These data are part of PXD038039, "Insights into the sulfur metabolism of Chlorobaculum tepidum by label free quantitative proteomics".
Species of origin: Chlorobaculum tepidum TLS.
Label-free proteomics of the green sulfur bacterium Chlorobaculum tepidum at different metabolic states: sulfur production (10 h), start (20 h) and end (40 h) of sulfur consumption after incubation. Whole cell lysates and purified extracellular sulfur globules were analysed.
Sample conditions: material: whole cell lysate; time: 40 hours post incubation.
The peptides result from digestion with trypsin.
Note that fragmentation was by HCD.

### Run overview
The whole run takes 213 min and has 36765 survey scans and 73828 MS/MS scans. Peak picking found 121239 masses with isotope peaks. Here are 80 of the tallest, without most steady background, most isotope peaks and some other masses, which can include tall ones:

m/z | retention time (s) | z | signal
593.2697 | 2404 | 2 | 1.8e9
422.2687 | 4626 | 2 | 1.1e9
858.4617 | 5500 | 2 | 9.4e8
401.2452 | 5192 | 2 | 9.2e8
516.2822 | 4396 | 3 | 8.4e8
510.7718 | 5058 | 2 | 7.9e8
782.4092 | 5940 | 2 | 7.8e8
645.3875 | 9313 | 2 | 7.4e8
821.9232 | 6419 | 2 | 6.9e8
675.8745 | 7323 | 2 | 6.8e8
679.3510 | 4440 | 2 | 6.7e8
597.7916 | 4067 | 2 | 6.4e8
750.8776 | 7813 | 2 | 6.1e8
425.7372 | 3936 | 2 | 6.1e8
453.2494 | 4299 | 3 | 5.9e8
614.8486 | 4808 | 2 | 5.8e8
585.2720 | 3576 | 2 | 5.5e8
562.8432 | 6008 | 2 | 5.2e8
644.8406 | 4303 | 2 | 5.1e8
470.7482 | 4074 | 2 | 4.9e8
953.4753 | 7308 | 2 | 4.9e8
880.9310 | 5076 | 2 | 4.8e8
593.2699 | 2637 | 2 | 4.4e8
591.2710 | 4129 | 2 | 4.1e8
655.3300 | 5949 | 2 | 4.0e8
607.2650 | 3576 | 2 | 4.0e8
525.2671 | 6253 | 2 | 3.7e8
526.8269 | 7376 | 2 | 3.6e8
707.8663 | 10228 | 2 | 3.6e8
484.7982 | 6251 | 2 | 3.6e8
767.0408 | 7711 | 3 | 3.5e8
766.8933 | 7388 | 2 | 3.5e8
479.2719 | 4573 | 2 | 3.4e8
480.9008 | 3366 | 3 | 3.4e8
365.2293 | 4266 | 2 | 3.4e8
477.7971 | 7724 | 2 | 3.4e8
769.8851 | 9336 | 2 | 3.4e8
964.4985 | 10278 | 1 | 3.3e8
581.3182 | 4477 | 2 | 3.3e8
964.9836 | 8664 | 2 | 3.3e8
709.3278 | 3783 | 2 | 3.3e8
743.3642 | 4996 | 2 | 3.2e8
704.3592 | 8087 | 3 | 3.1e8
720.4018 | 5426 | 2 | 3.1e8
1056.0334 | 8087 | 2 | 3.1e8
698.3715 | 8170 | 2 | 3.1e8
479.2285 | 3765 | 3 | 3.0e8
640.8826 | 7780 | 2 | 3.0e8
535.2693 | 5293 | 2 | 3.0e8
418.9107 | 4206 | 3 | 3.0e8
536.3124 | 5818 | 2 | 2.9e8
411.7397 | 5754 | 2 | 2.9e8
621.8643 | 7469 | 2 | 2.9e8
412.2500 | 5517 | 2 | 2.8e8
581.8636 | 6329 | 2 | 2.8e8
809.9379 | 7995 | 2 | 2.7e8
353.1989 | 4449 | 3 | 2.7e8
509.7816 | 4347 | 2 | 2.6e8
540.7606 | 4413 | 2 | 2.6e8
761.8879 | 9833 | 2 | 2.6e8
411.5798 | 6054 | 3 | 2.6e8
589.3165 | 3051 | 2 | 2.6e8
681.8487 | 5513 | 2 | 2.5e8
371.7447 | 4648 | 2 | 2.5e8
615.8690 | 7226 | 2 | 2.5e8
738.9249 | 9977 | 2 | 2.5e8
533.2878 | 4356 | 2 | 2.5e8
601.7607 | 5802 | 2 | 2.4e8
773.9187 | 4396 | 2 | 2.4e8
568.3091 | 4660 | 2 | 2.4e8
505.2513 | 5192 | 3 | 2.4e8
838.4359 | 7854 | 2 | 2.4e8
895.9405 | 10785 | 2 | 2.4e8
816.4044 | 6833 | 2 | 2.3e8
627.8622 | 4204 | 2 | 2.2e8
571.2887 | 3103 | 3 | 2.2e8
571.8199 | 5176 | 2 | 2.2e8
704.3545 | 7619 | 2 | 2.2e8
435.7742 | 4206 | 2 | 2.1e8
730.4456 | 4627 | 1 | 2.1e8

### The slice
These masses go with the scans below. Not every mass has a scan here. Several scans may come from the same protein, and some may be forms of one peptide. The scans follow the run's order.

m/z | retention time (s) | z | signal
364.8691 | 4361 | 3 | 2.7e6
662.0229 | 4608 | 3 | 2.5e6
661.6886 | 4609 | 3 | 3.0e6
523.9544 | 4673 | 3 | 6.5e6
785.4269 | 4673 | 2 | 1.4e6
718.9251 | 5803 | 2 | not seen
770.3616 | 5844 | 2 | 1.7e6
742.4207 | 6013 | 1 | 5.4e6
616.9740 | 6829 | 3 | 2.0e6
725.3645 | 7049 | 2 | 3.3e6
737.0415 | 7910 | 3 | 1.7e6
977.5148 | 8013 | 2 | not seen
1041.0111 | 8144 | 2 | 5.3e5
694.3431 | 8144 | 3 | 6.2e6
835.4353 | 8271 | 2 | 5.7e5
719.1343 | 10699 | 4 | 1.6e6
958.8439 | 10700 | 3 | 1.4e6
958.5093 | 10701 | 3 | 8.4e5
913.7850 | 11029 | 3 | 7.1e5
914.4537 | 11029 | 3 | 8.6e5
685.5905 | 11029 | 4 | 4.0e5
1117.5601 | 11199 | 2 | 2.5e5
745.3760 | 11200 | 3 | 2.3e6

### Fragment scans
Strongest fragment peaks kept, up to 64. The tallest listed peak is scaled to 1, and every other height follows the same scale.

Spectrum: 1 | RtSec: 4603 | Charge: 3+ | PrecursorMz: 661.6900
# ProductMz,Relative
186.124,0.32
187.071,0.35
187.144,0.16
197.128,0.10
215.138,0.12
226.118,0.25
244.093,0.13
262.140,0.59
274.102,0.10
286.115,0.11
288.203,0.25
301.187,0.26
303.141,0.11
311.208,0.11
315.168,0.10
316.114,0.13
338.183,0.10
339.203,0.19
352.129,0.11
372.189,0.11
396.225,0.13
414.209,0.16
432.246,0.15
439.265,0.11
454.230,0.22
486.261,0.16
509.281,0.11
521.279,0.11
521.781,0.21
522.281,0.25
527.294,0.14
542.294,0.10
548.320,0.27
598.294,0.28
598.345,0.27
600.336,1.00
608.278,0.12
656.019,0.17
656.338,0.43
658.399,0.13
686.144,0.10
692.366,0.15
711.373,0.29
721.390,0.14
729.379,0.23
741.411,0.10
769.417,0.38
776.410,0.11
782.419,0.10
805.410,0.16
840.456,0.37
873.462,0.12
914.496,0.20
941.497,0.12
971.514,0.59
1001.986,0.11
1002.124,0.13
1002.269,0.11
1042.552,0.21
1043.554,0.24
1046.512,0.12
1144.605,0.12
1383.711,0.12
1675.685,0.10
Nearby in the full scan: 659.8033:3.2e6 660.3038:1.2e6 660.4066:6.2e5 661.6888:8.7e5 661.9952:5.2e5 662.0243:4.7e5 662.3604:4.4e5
What each peak is: y2 +DK at 262.140, y4 +GI at 432.246, y6 +PA at 600.336, y7 +E at 729.379, y9 +GK at 914.496, y10 +G at 971.514, y10++ at 486.261, y11 +A at 1042.552, y11++ at 521.781, b5 at 286.115, b6 +K at 414.209, b7 +L at 527.294, b8 +E at 656.338, b9 +L at 769.417, b10 +A at 840.456, b11 +T at 941.497, b16 at 1383.711, b16++ at 692.366, b18++ +PA at 776.410, y7-H2O at 711.373, b7-H2O at 509.281, precursor-NH3+++ at 656.019, int(GK) at 186.124, int(PAG) at 226.118, int(GKE) at 315.168, int(PAGI) at 339.203, int(GGKE) at 372.189, int(PAGID) at 454.230, y11++ iso1 at 522.281, y11 iso1 at 1043.554
Best candidate: GGGGGKLELATAGGKEPAGIDK
P(correct): 0.99
Protein: Alanine--tRNA ligase (alaS, Q8KG04)

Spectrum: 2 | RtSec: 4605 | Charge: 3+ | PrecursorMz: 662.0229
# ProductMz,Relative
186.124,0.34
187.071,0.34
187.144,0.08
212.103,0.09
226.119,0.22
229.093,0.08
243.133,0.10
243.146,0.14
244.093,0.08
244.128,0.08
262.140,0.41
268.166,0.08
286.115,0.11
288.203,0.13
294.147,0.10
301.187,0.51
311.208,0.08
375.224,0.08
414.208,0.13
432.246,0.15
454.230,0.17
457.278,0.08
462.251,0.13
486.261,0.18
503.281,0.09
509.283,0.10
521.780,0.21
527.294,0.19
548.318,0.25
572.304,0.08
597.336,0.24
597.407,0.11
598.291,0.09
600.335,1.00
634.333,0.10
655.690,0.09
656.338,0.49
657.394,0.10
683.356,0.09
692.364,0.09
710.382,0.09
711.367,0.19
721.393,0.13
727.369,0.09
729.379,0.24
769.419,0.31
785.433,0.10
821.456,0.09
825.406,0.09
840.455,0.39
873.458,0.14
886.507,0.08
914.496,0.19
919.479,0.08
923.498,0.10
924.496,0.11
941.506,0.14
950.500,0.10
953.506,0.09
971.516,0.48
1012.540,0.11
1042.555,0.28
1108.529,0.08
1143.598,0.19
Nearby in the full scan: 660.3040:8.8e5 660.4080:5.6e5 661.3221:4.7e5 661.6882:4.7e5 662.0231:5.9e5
What each peak is: y2 +DK at 262.140, y3 +I at 375.224, y4 +G at 432.246, y5 +A at 503.281, y6 +P at 600.335, y7 +E at 729.379, y9 +GK at 914.496, y10 +G at 971.516, y10++ at 486.261, y11 +A at 1042.555, y11++ at 521.780, y12 +T at 1143.598, y12++ at 572.304, y16++ at 785.433, b4 at 229.093, b5 +G at 286.115, b6 +K at 414.208, b7 +L at 527.294, b8 +E at 656.338, b9 +L at 769.419, b10 +A at 840.455, b11 +T at 941.506, b12 +A at 1012.540, b16++ at 692.364, y2-H2O at 244.128, y7-H2O at 711.367, y10-H2O at 953.506, b7-H2O at 509.283, b11-H2O at 923.498, b11-H2O++ at 462.251, b16-H2O++ at 683.356, precursor-H2O+++ at 655.690, int(GK) at 186.124, int(PAG) at 226.119, int(LE) at 243.133, int(GGK) at 243.146, int(PAGID) at 454.230, b11-H2O iso1 at 924.496
Best candidate: GGGGGKLELATAGGKEPAGIDK as its M+1 isotope
P(correct): 0.99
Protein: Alanine--tRNA ligase (alaS, Q8KG04)

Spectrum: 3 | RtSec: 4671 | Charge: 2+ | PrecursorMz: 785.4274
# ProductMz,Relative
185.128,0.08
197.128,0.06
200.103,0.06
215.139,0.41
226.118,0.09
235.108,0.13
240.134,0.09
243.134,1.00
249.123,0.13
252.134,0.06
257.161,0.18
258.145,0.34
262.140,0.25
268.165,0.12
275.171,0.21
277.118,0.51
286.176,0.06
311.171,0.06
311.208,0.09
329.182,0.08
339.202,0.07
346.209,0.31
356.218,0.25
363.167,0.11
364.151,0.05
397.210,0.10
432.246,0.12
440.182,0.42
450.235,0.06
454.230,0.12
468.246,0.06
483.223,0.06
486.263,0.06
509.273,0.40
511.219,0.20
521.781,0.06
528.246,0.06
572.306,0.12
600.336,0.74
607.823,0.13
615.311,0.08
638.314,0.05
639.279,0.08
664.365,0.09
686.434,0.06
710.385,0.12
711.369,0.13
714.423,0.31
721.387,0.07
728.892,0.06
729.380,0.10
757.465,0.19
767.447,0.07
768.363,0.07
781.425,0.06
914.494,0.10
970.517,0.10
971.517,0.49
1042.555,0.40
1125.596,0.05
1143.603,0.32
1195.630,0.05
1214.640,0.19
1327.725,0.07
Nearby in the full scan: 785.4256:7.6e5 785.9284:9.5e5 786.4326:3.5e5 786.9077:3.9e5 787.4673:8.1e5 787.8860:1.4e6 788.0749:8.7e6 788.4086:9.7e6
Against scan 1, the neutral mass is about 413.21 Da lighter. The peaks in common include scan 1's y4, y6, y7, y9, y10, y10++, y11 and y11++. Shifted by that mass: that scan's b8 to 243.134 (b2 here), b9 to 356.218 (b3 here), b16 to 970.517 (b10 here).
What each peak is: y2 +DK at 262.140, y4 +GI at 432.246, y6 +PA at 600.336, y7 +E at 729.380, y9 +GK at 914.494, y10 +G at 971.517, y10++ at 486.263, y11 +A at 1042.555, y11++ at 521.781, y12 +T at 1143.603, y12++ at 572.306, y13 +A at 1214.640, y13++ at 607.823, y14 +L at 1327.725, y14++ at 664.365, y15++ +E at 728.892, b2 +LE at 243.134, b3 +L at 356.218, b10 at 970.517, b13 +PAG at 1195.630, y7-H2O at 711.369, y12-H2O at 1125.596, a2 at 215.139, int(LA) at 185.128, int(PAG) at 226.118, int(KE-H2O) at 240.134, int(KE) at 258.145, int(LAT-H2O) at 268.165, int(LAT) at 286.176, int(PAGI) at 339.202, int(PAGID) at 454.230
Best candidate: LELATAGGKEPAGIDK
P(correct): 0.99
Protein: Alanine--tRNA ligase (alaS, Q8KG04)

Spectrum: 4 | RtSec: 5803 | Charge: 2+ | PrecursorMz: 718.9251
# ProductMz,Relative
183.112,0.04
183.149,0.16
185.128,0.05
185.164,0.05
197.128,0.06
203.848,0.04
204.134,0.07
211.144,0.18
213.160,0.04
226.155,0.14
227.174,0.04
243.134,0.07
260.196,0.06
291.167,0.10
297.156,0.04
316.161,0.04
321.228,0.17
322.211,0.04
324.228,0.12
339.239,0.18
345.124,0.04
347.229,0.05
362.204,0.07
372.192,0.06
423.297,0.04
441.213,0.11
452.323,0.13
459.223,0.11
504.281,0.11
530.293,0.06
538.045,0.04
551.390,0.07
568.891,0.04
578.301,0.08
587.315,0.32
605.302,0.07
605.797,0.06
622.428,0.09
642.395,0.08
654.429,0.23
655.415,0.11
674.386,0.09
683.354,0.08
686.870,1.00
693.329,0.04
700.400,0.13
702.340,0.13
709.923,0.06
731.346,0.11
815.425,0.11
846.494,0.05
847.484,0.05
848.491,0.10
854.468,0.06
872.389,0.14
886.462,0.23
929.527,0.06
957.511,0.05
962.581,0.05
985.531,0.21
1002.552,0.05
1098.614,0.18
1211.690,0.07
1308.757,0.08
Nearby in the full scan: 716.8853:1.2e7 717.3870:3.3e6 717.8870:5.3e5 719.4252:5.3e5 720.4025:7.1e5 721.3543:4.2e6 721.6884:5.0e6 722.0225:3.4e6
What each peak is: y2 +GK at 204.134, y3 +S at 291.167, y4 +A at 362.204, y6 +PA at 530.293, y7 +G at 587.315, y8 +D at 702.340, y9 +I at 815.425, y10 +A at 886.462, y11 +V at 985.531, y12 +I at 1098.614, y13 +I at 1211.690, y14 +P at 1308.757, b2 +KP at 226.155, b3 +I at 339.239, b4 +I at 452.323, b5 +V at 551.390, b6 +A at 622.428, b3-H2O at 321.228, b3-NH3 at 322.211, precursor-H2O++ at 709.923, int(GPAA) at 297.156, int(PII) at 324.228, int(PIIV) at 423.297
Best candidate: KPIIVAIDGPAASGK
P(correct): 0.99
Protein: Cytidylate kinase (cmk, Q8KFN6)

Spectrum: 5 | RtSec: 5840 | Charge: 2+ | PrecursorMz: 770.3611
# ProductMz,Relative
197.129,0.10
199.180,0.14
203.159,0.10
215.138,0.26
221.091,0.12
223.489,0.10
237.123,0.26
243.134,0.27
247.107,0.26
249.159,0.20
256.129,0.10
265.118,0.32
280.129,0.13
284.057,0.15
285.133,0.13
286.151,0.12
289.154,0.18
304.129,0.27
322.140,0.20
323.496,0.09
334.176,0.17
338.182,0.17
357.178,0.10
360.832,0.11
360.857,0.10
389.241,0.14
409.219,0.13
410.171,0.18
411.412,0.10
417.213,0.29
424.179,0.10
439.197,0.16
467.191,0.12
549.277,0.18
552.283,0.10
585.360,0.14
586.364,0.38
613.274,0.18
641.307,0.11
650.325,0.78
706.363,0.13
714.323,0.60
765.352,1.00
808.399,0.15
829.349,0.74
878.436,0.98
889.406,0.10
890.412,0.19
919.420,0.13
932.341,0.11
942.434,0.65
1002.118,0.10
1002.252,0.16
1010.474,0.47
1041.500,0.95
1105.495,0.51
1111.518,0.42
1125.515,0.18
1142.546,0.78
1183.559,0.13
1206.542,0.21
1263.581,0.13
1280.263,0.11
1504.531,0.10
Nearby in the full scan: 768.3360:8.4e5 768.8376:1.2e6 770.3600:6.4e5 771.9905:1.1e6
What each peak is: y2 +YR at 338.182, y5 +GAM(+15.99) at 613.274, y6 +T at 714.323, y7 +D at 829.349, y8 +I at 942.434, y9 +Y at 1105.495, y10 +T at 1206.542, b3 +LGY at 334.176, y5-CH4SO at 549.277, y6-CH4SO at 650.325, y7-CH4SO at 765.352, y8-CH4SO at 878.436, y9-CH4SO at 1041.500, y10-CH4SO at 1142.546, b4-H2O at 417.213, int(GYT-H2O) at 304.129, int(GYT) at 322.140
Best candidate: LGYTYIDTGAM(+15.99)YR
P(correct): 0.99
Protein: Cytidylate kinase (cmk, Q8KFN6)

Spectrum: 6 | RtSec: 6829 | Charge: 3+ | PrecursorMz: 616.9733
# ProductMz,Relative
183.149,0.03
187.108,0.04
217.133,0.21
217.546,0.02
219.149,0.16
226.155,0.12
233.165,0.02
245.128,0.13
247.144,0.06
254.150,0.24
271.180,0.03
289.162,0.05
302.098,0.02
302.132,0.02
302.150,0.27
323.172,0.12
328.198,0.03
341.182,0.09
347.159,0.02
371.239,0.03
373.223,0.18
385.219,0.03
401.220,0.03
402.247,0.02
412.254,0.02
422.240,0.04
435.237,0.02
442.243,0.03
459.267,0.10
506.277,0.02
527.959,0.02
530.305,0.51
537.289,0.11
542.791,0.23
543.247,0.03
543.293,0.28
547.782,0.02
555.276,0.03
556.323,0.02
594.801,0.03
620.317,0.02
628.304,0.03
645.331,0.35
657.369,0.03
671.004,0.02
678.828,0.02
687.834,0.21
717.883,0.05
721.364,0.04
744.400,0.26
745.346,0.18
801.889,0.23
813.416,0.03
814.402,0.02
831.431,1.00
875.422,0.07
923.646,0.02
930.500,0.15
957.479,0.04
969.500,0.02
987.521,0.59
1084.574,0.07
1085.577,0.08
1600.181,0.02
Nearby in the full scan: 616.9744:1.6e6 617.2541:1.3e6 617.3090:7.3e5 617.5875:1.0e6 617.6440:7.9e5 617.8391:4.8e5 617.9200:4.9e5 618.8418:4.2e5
What each peak is: y2 +NR at 289.162, y9++ at 537.289, y10++ +D at 594.801, y12++ +GE at 687.834, y13++ +D at 745.346, y14++ +L at 801.889, b2 +VF at 247.144, b8 at 875.422, y7-H2O++ at 435.237, y8-NH3 at 957.479, y12-H2O++ at 678.828, a2 at 219.149
Best candidate: VFLDGEDVSEAIRENR
P(correct): 0.90
Protein: Cytidylate kinase (cmk, Q8KFN6)

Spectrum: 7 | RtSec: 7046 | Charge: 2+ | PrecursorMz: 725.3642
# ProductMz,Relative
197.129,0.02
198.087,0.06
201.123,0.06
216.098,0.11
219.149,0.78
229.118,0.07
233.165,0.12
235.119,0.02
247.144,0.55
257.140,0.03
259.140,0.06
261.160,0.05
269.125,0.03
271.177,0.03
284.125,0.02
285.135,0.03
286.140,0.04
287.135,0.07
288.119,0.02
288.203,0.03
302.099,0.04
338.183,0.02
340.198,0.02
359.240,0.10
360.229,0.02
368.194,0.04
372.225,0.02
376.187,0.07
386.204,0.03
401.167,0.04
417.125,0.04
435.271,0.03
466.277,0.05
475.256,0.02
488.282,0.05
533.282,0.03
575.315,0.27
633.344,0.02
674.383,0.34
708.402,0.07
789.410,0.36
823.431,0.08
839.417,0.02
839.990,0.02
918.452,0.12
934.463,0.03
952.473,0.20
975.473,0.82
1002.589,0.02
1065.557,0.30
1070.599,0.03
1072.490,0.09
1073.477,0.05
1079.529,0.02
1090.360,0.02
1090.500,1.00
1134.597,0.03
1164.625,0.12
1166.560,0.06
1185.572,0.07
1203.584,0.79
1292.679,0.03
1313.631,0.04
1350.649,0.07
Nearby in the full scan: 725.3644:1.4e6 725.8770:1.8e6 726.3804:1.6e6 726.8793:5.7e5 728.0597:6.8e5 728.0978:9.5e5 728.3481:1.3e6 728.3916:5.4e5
What each peak is: y2 +IR at 288.203, y3 +A at 359.240, y4 +E at 488.282, y5 +S at 575.315, y6 +V at 674.383, y7 +D at 789.410, y8 +E at 918.452, y9 +G at 975.473, y10 +D at 1090.500, y11 +L at 1203.584, y12 +F at 1350.649, b2 +VF at 247.144, b3 +L at 360.229, b4 +D at 475.256, y2-NH3 at 271.177, y7-H2O++ at 386.204, y10-H2O at 1072.490, y11-H2O at 1185.572, b10-H2O at 1073.477, a2 at 219.149, int(LD-CO) at 201.123, int(LD) at 229.118, int(FL-CO) at 233.165, int(FL) at 261.160, int(LDG) at 286.140, int(SEA) at 288.119, int(DGE) at 302.099, int(FLD) at 376.187, int(GEDV) at 401.167, int(DGED) at 417.125
Best candidate: VFLDGEDVSEAIR
P(correct): 0.99
Protein: Cytidylate kinase (cmk, Q8KFN6)

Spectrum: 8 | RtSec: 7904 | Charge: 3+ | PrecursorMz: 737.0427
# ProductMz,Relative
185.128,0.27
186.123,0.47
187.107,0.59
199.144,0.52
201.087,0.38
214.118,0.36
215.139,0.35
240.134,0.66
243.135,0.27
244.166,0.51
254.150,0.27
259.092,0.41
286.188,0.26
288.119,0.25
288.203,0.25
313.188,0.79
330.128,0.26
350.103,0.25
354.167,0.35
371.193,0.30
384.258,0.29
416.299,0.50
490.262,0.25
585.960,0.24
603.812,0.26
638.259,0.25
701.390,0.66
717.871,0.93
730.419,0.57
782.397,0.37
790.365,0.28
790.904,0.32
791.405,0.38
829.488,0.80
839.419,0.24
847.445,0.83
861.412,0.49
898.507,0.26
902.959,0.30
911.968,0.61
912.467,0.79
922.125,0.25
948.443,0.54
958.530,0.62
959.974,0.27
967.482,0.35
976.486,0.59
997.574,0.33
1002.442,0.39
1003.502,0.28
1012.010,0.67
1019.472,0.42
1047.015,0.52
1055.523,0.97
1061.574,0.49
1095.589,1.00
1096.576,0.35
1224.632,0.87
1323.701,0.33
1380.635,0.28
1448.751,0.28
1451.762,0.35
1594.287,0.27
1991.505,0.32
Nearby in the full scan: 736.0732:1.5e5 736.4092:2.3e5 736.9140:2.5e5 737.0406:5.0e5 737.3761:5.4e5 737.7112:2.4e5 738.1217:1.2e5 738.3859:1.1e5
What each peak is: y3 +IRK at 416.299, y6 +NAE at 730.419, y7 +V at 829.488, y8 +E at 958.530, y9 +H at 1095.589, y10 +E at 1224.632, y11 +V at 1323.701, y12 +Q at 1451.762, y13++ +E at 790.904, y14++ +L at 847.445, y15++ +E at 911.968, y16++ +E at 976.486, y17++ +A at 1012.010, y18++ +S at 1055.523, b2 +VS at 187.107, b12 at 1380.635, y2-NH3 at 286.188, y10-H2O++ at 603.812, y12-NH3++ at 717.871, y13-NH3++ at 782.397, y15-H2O++ at 902.959, y17-NH3++ at 1003.502, y18-NH3++ at 1047.015, b3-H2O at 240.134, int(VN-CO) at 186.123, int(AE) at 201.087, int(VN) at 214.118, int(EL-CO) at 215.139, int(EL) at 243.135, int(EE) at 259.092, int(SAE) at 288.119, int(AEE) at 330.128, int(LEQ) at 371.193, y13++ iso1 at 791.405, y15++ iso1 at 912.467
Best candidate: VSAEELEQVEHEVNAEIRK
P(correct): 0.99
Protein: Alanine--tRNA ligase (alaS, Q8KG04)

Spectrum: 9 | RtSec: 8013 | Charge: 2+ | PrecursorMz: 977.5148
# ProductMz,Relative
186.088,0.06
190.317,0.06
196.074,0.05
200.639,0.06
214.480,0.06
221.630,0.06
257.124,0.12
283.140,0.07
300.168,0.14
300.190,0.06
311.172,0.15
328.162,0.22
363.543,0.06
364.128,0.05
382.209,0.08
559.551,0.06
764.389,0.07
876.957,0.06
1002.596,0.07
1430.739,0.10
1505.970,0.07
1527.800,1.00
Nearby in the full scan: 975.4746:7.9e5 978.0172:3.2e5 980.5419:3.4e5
What each peak is: y12 at 1430.739, y13 +P at 1527.800, b3 +AGG at 186.088, b4 +A at 257.124, b5 +A at 328.162, a5 at 300.168
Best candidate: AGGAAVPSVEALEEEIKQR
P(correct): 0.90
Protein: Cytidylate kinase (cmk, Q8KFN6)

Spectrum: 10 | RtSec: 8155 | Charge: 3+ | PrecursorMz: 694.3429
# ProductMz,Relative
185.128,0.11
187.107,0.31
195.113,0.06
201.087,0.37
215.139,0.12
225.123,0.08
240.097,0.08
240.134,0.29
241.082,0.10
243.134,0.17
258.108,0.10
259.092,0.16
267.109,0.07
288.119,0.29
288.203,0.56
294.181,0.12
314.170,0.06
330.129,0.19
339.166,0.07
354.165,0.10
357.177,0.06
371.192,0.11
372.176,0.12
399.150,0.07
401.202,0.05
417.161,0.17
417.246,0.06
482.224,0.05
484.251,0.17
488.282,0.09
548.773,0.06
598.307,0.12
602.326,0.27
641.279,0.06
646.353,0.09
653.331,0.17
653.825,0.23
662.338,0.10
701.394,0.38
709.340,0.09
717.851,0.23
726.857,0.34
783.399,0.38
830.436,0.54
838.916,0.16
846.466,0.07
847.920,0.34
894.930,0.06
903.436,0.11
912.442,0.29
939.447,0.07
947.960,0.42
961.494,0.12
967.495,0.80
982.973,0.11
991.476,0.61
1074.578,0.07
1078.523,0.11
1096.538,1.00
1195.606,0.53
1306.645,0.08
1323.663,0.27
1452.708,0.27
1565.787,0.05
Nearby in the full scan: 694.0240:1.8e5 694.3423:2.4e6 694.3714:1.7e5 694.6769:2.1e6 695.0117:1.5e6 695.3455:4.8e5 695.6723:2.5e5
Relative to scan 8, the neutral mass is about 128.10 Da lighter. Shared peaks include that scan's b2. Shifted by that mass: that scan's y3 to 288.203 (y2 here), y6 to 602.326 (y5 here), y7 to 701.394 (y6 here), y8 to 830.436 (y7 here), y9 to 967.495 (y8 here).
What each peak is: y2 +IR at 288.203, y3 +E at 417.246, y4 +A at 488.282, y5 +N at 602.326, y6 +V at 701.394, y7 +E at 830.436, y8 +H at 967.495, y8++ at 484.251, y9 +E at 1096.538, y9++ at 548.773, y10 +V at 1195.606, y10++ at 598.307, y11 +Q at 1323.663, y11++ at 662.338, y12 +E at 1452.708, y12++ at 726.857, y13 +L at 1565.787, y13++ at 783.399, y14++ +E at 847.920, y15++ +E at 912.442, y16++ +A at 947.960, y17++ +S at 991.476, b2 +VS at 187.107, y9-H2O at 1078.523, y11-NH3 at 1306.645, y11-H2O++ at 653.331, y11-NH3++ at 653.825, y12-H2O++ at 717.851, y14-H2O++ at 838.916, y15-H2O++ at 903.436, y16-NH3++ at 939.447, b3-H2O at 240.134, int(AE) at 201.087, int(EL-CO) at 215.139, int(EL-H2O) at 225.123, int(EQ-H2O) at 240.097, int(EE-H2O) at 241.082, int(EL) at 243.134, int(EQ) at 258.108, int(EE) at 259.092, int(EH) at 267.109, int(SAE) at 288.119, int(AEE) at 330.129, int(EQV-H2O) at 339.166, int(EEL-H2O) at 354.165, int(EQV) at 357.177, int(LEQ) at 371.192, int(EEL) at 372.176, int(SAEE) at 417.161
Best candidate: VSAEELEQVEHEVNAEIR
P(correct): 0.99
Protein: Alanine--tRNA ligase (alaS, Q8KG04)
Likely interfering peptide: LAEIDSLGDLVSR, 2+, precursor 694.37. Ions: b2 at 185.128, b3 at 314.170, y6 at 646.353, y8 at 846.466, y9 at 961.494, y10 at 1074.578

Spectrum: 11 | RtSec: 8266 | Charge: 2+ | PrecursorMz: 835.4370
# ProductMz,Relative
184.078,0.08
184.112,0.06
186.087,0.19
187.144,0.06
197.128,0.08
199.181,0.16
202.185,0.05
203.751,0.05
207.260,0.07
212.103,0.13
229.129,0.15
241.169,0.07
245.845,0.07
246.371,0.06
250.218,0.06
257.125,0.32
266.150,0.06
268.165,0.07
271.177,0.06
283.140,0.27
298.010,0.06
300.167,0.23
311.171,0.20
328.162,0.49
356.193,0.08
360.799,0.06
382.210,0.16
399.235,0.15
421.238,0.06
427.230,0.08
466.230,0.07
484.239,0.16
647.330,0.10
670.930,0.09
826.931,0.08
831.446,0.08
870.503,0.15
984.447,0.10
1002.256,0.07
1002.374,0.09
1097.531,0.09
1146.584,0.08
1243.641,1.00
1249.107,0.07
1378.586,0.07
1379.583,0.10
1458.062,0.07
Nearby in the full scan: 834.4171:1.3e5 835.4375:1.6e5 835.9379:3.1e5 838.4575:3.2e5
Against scan 9, this peptide measures about 284.16 Da lighter. The peaks in common include that scan's b3, b4 and b5. Moved by the same mass: scan 9's y12 to 1146.584 (y10 here), y13 to 1243.641 (y11 here).
What each peak is: y5 at 647.330, y7 +AL at 831.446, y10 +SVE at 1146.584, y11 +P at 1243.641, b3 +AGG at 186.087, b4 +A at 257.125, b5 +A at 328.162, b6 +V at 427.230, a4 at 229.129, a5 at 300.167, a6 at 399.235, precursor-NH3++ at 826.931, int(AVP) at 268.165, int(PSVEA) at 484.239
Best candidate: AGGAAVPSVEALEEEIK
P(correct): 0.90
Protein: Cytidylate kinase (cmk, Q8KFN6)

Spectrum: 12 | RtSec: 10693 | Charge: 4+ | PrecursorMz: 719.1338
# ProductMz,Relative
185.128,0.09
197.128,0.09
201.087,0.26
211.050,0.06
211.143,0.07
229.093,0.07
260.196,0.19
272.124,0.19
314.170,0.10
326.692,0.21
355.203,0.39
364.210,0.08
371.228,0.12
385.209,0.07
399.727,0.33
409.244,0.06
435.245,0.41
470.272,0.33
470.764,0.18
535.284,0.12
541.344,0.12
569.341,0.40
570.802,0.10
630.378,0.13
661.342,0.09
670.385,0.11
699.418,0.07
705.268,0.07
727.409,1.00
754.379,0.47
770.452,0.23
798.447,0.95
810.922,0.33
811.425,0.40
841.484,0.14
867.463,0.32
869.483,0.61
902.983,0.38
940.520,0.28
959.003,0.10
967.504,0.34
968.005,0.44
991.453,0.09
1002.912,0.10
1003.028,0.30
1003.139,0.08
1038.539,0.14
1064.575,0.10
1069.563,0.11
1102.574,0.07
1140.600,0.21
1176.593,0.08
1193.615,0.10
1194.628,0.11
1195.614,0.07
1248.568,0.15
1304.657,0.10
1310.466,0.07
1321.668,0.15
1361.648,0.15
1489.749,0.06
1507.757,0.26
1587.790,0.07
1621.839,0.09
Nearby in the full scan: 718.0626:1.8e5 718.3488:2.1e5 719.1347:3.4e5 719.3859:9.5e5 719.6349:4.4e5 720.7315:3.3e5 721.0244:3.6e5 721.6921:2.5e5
What each peak is: y2 +IK at 260.196, y5 +LQE at 630.378, y8 +YRD at 1064.575, y9 +E at 1193.615, y10 +Q at 1321.668, y10++ at 661.342, y11 +W at 1507.757, y11++ at 754.379, y12++ +L at 810.922, y13++ +L at 867.463, y14++ +A at 902.983, y15++ +E at 967.504, y16++ +A at 1003.028, y17++ +A at 1038.539, y19++ +GA at 1102.574, b4 at 470.272, b5 +V at 569.341, b6 +T at 670.385, b7 +G at 727.409, b7++ at 364.210, b8 +A at 798.447, b8++ at 399.727, b9 +A at 869.483, b9++ at 435.245, b10 +A at 940.520, b10++ at 470.764, b11 +E at 1069.563, b11++ at 535.284, b12 +A at 1140.600, b12++ at 570.802, y3-H2O at 371.228, y9-NH3 at 1176.593, y10-NH3 at 1304.657, y11-H2O at 1489.749, b6-H2O++ at 326.692, b7-H2O++ at 355.203, a5 at 541.344, a7 at 699.418, a8 at 770.452, a9 at 841.484, int(AL) at 185.128, int(EA) at 201.087, int(AAE) at 272.124, int(IEA) at 314.170, int(AEAL) at 385.209, y12++ iso1 at 811.425, y15++ iso1 at 968.005, y9 iso1 at 1194.628
Best candidate: RIEAVTGAAAEALLWQEYRDLQEIK
P(correct): 0.99
Protein: Alanine--tRNA ligase (alaS, Q8KG04)

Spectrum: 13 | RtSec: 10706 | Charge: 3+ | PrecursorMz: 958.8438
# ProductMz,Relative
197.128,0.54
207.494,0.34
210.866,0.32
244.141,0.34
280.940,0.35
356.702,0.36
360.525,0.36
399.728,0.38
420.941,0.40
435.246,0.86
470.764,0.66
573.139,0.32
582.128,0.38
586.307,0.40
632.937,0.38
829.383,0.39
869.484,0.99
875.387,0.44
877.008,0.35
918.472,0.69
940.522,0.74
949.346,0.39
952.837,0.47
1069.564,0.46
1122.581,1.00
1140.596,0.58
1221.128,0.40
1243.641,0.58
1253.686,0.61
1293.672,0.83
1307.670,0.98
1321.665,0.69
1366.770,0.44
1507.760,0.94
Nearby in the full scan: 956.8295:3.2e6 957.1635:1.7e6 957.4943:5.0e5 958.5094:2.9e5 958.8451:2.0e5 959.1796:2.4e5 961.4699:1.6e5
What each peak is: y10 at 1321.665, y11 +W at 1507.760, b8++ at 399.728, b9 +A at 869.484, b9++ at 435.246, b10 +A at 940.522, b10++ at 470.764, b11 +E at 1069.564, b12 +A at 1140.596, b13 +L at 1253.686, b14 +L at 1366.770, b20++ at 1122.581, b23++ +LQE at 1307.670, y23-H2O++ at 1293.672, precursor-NH3+++ at 952.837
Best candidate: RIEAVTGAAAEALLWQEYRDLQEIK as its M+1 isotope
P(correct): 0.90
Protein: Alanine--tRNA ligase (alaS, Q8KG04)

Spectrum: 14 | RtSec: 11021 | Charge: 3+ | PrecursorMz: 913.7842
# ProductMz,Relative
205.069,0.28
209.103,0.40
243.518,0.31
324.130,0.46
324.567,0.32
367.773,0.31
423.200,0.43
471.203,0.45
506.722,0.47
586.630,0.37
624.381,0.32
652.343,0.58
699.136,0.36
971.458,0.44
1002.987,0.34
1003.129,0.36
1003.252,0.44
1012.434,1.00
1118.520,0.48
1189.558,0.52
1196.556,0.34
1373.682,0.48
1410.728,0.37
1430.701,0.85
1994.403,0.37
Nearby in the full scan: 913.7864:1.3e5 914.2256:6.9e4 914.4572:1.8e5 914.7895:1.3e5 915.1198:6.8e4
What each peak is: y5 at 652.343, y8 +FGD at 971.458, y9 +F at 1118.520, y10 +A at 1189.558, y12 +AL at 1373.682, y13 +G at 1430.701, b2 +HA at 209.103, b3 +D at 324.130, b4 +V at 423.200, b8++ at 471.203, b9 +A at 1012.434, b9++ at 506.722, b11 +LA at 1196.556
Best candidate: HADVPYEEALALGALAFFGDKYADR
P(correct): 0.99
Protein: Alanine--tRNA ligase (alaS, Q8KG04)

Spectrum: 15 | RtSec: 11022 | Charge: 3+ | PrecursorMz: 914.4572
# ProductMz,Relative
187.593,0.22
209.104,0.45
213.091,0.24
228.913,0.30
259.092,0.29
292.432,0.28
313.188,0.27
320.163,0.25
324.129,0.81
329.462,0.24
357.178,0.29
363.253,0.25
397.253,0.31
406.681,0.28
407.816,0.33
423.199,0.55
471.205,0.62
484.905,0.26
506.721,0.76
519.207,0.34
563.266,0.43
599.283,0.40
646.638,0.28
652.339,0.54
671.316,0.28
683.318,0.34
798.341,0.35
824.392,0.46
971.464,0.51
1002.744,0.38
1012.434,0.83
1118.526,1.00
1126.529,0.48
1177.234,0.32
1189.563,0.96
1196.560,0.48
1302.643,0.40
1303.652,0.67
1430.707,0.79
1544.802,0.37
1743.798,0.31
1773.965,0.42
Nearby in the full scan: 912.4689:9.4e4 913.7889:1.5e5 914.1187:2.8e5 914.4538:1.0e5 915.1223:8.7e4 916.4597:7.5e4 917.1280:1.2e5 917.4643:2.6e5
What each peak is: y5 at 652.339, y7 +GD at 824.392, y8 +F at 971.464, y9 +F at 1118.526, y10 +A at 1189.563, y11 +L at 1302.643, y13 +GA at 1430.707, b2 +HA at 209.104, b3 +D at 324.129, b4 +V at 423.199, b6 +PY at 683.318, b7++ +E at 406.681, b8++ +E at 471.205, b9 +A at 1012.434, b9++ at 506.721, b10++ +L at 563.266, b11 +A at 1196.560, int(EE) at 259.092, int(ALGA) at 313.188, int(PYEE) at 519.207, y11 iso1 at 1303.652
Best candidate: HADVPYEEALALGALAFFGDKYADR as its M+2 isotope
P(correct): 0.99
Protein: Alanine--tRNA ligase (alaS, Q8KG04)

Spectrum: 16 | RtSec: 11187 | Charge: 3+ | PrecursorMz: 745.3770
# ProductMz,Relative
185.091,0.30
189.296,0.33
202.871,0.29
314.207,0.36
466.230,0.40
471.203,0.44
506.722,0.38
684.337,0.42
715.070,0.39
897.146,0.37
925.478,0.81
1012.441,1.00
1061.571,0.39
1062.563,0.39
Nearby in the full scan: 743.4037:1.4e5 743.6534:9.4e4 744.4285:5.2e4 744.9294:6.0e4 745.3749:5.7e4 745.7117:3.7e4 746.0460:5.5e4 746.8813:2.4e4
Against scan 14, the neutral mass is about 505.22 Da lighter. The peaks in common include scan 14's b8++, b9 and b9++. Shifted by that mass: scan 14's y8 to 466.230 (y4 here), y10 to 684.337 (y6 here), y13 to 925.478 (y9 here).
What each peak is: y4 at 466.230, y6 +AF at 684.337, y9 +GAL at 925.478, b8++ at 471.203, b9 +A at 1012.441, b9++ at 506.722
Best candidate: HADVPYEEALALGALAFFGDK
P(correct): 0.90
Protein: Alanine--tRNA ligase (alaS, Q8KG04)

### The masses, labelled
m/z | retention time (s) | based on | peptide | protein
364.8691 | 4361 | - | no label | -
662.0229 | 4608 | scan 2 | GGGGGKLELATAGGKEPAGIDK as its M+1 isotope | alaS
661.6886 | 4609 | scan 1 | GGGGGKLELATAGGKEPAGIDK | alaS
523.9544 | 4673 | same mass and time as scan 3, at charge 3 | LELATAGGKEPAGIDK | alaS
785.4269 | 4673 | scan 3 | LELATAGGKEPAGIDK | alaS
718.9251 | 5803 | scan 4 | KPIIVAIDGPAASGK | cmk
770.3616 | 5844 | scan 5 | LGYTYIDTGAM(+15.99)YR | cmk
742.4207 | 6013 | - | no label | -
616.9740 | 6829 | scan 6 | VFLDGEDVSEAIRENR | cmk
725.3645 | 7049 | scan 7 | VFLDGEDVSEAIR | cmk
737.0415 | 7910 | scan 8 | VSAEELEQVEHEVNAEIRK | alaS
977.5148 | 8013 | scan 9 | AGGAAVPSVEALEEEIKQR | cmk
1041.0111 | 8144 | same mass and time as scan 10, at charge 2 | VSAEELEQVEHEVNAEIR | alaS
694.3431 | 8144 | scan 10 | VSAEELEQVEHEVNAEIR | alaS
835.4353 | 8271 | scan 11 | AGGAAVPSVEALEEEIK | cmk
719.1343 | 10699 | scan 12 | RIEAVTGAAAEALLWQEYRDLQEIK | alaS
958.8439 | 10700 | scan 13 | RIEAVTGAAAEALLWQEYRDLQEIK as its M+1 isotope | alaS
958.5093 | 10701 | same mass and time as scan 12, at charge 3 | RIEAVTGAAAEALLWQEYRDLQEIK | alaS
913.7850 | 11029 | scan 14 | HADVPYEEALALGALAFFGDKYADR | alaS
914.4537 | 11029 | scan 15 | HADVPYEEALALGALAFFGDKYADR as its M+2 isotope | alaS
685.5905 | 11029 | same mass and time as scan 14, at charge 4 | HADVPYEEALALGALAFFGDKYADR | alaS
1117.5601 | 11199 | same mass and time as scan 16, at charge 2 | HADVPYEEALALGALAFFGDK | alaS
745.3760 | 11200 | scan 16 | HADVPYEEALALGALAFFGDK | alaS

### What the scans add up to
- Scans 1, 2, 3, 8, 10, 12, 13, 14, 15 and 16: 7 peptides of Alanine--tRNA ligase (alaS, Q8KG04). These scans cover residues 609-627, 634-658, 700-724 and 850-871 of its 885 residues.
- Scans 4, 5, 6, 7, 9 and 11: 6 peptides of Cytidylate kinase (cmk, Q8KFN6). These scans cover residues 8-22, 33-45, 83-98 and 169-187 of its 235 residues.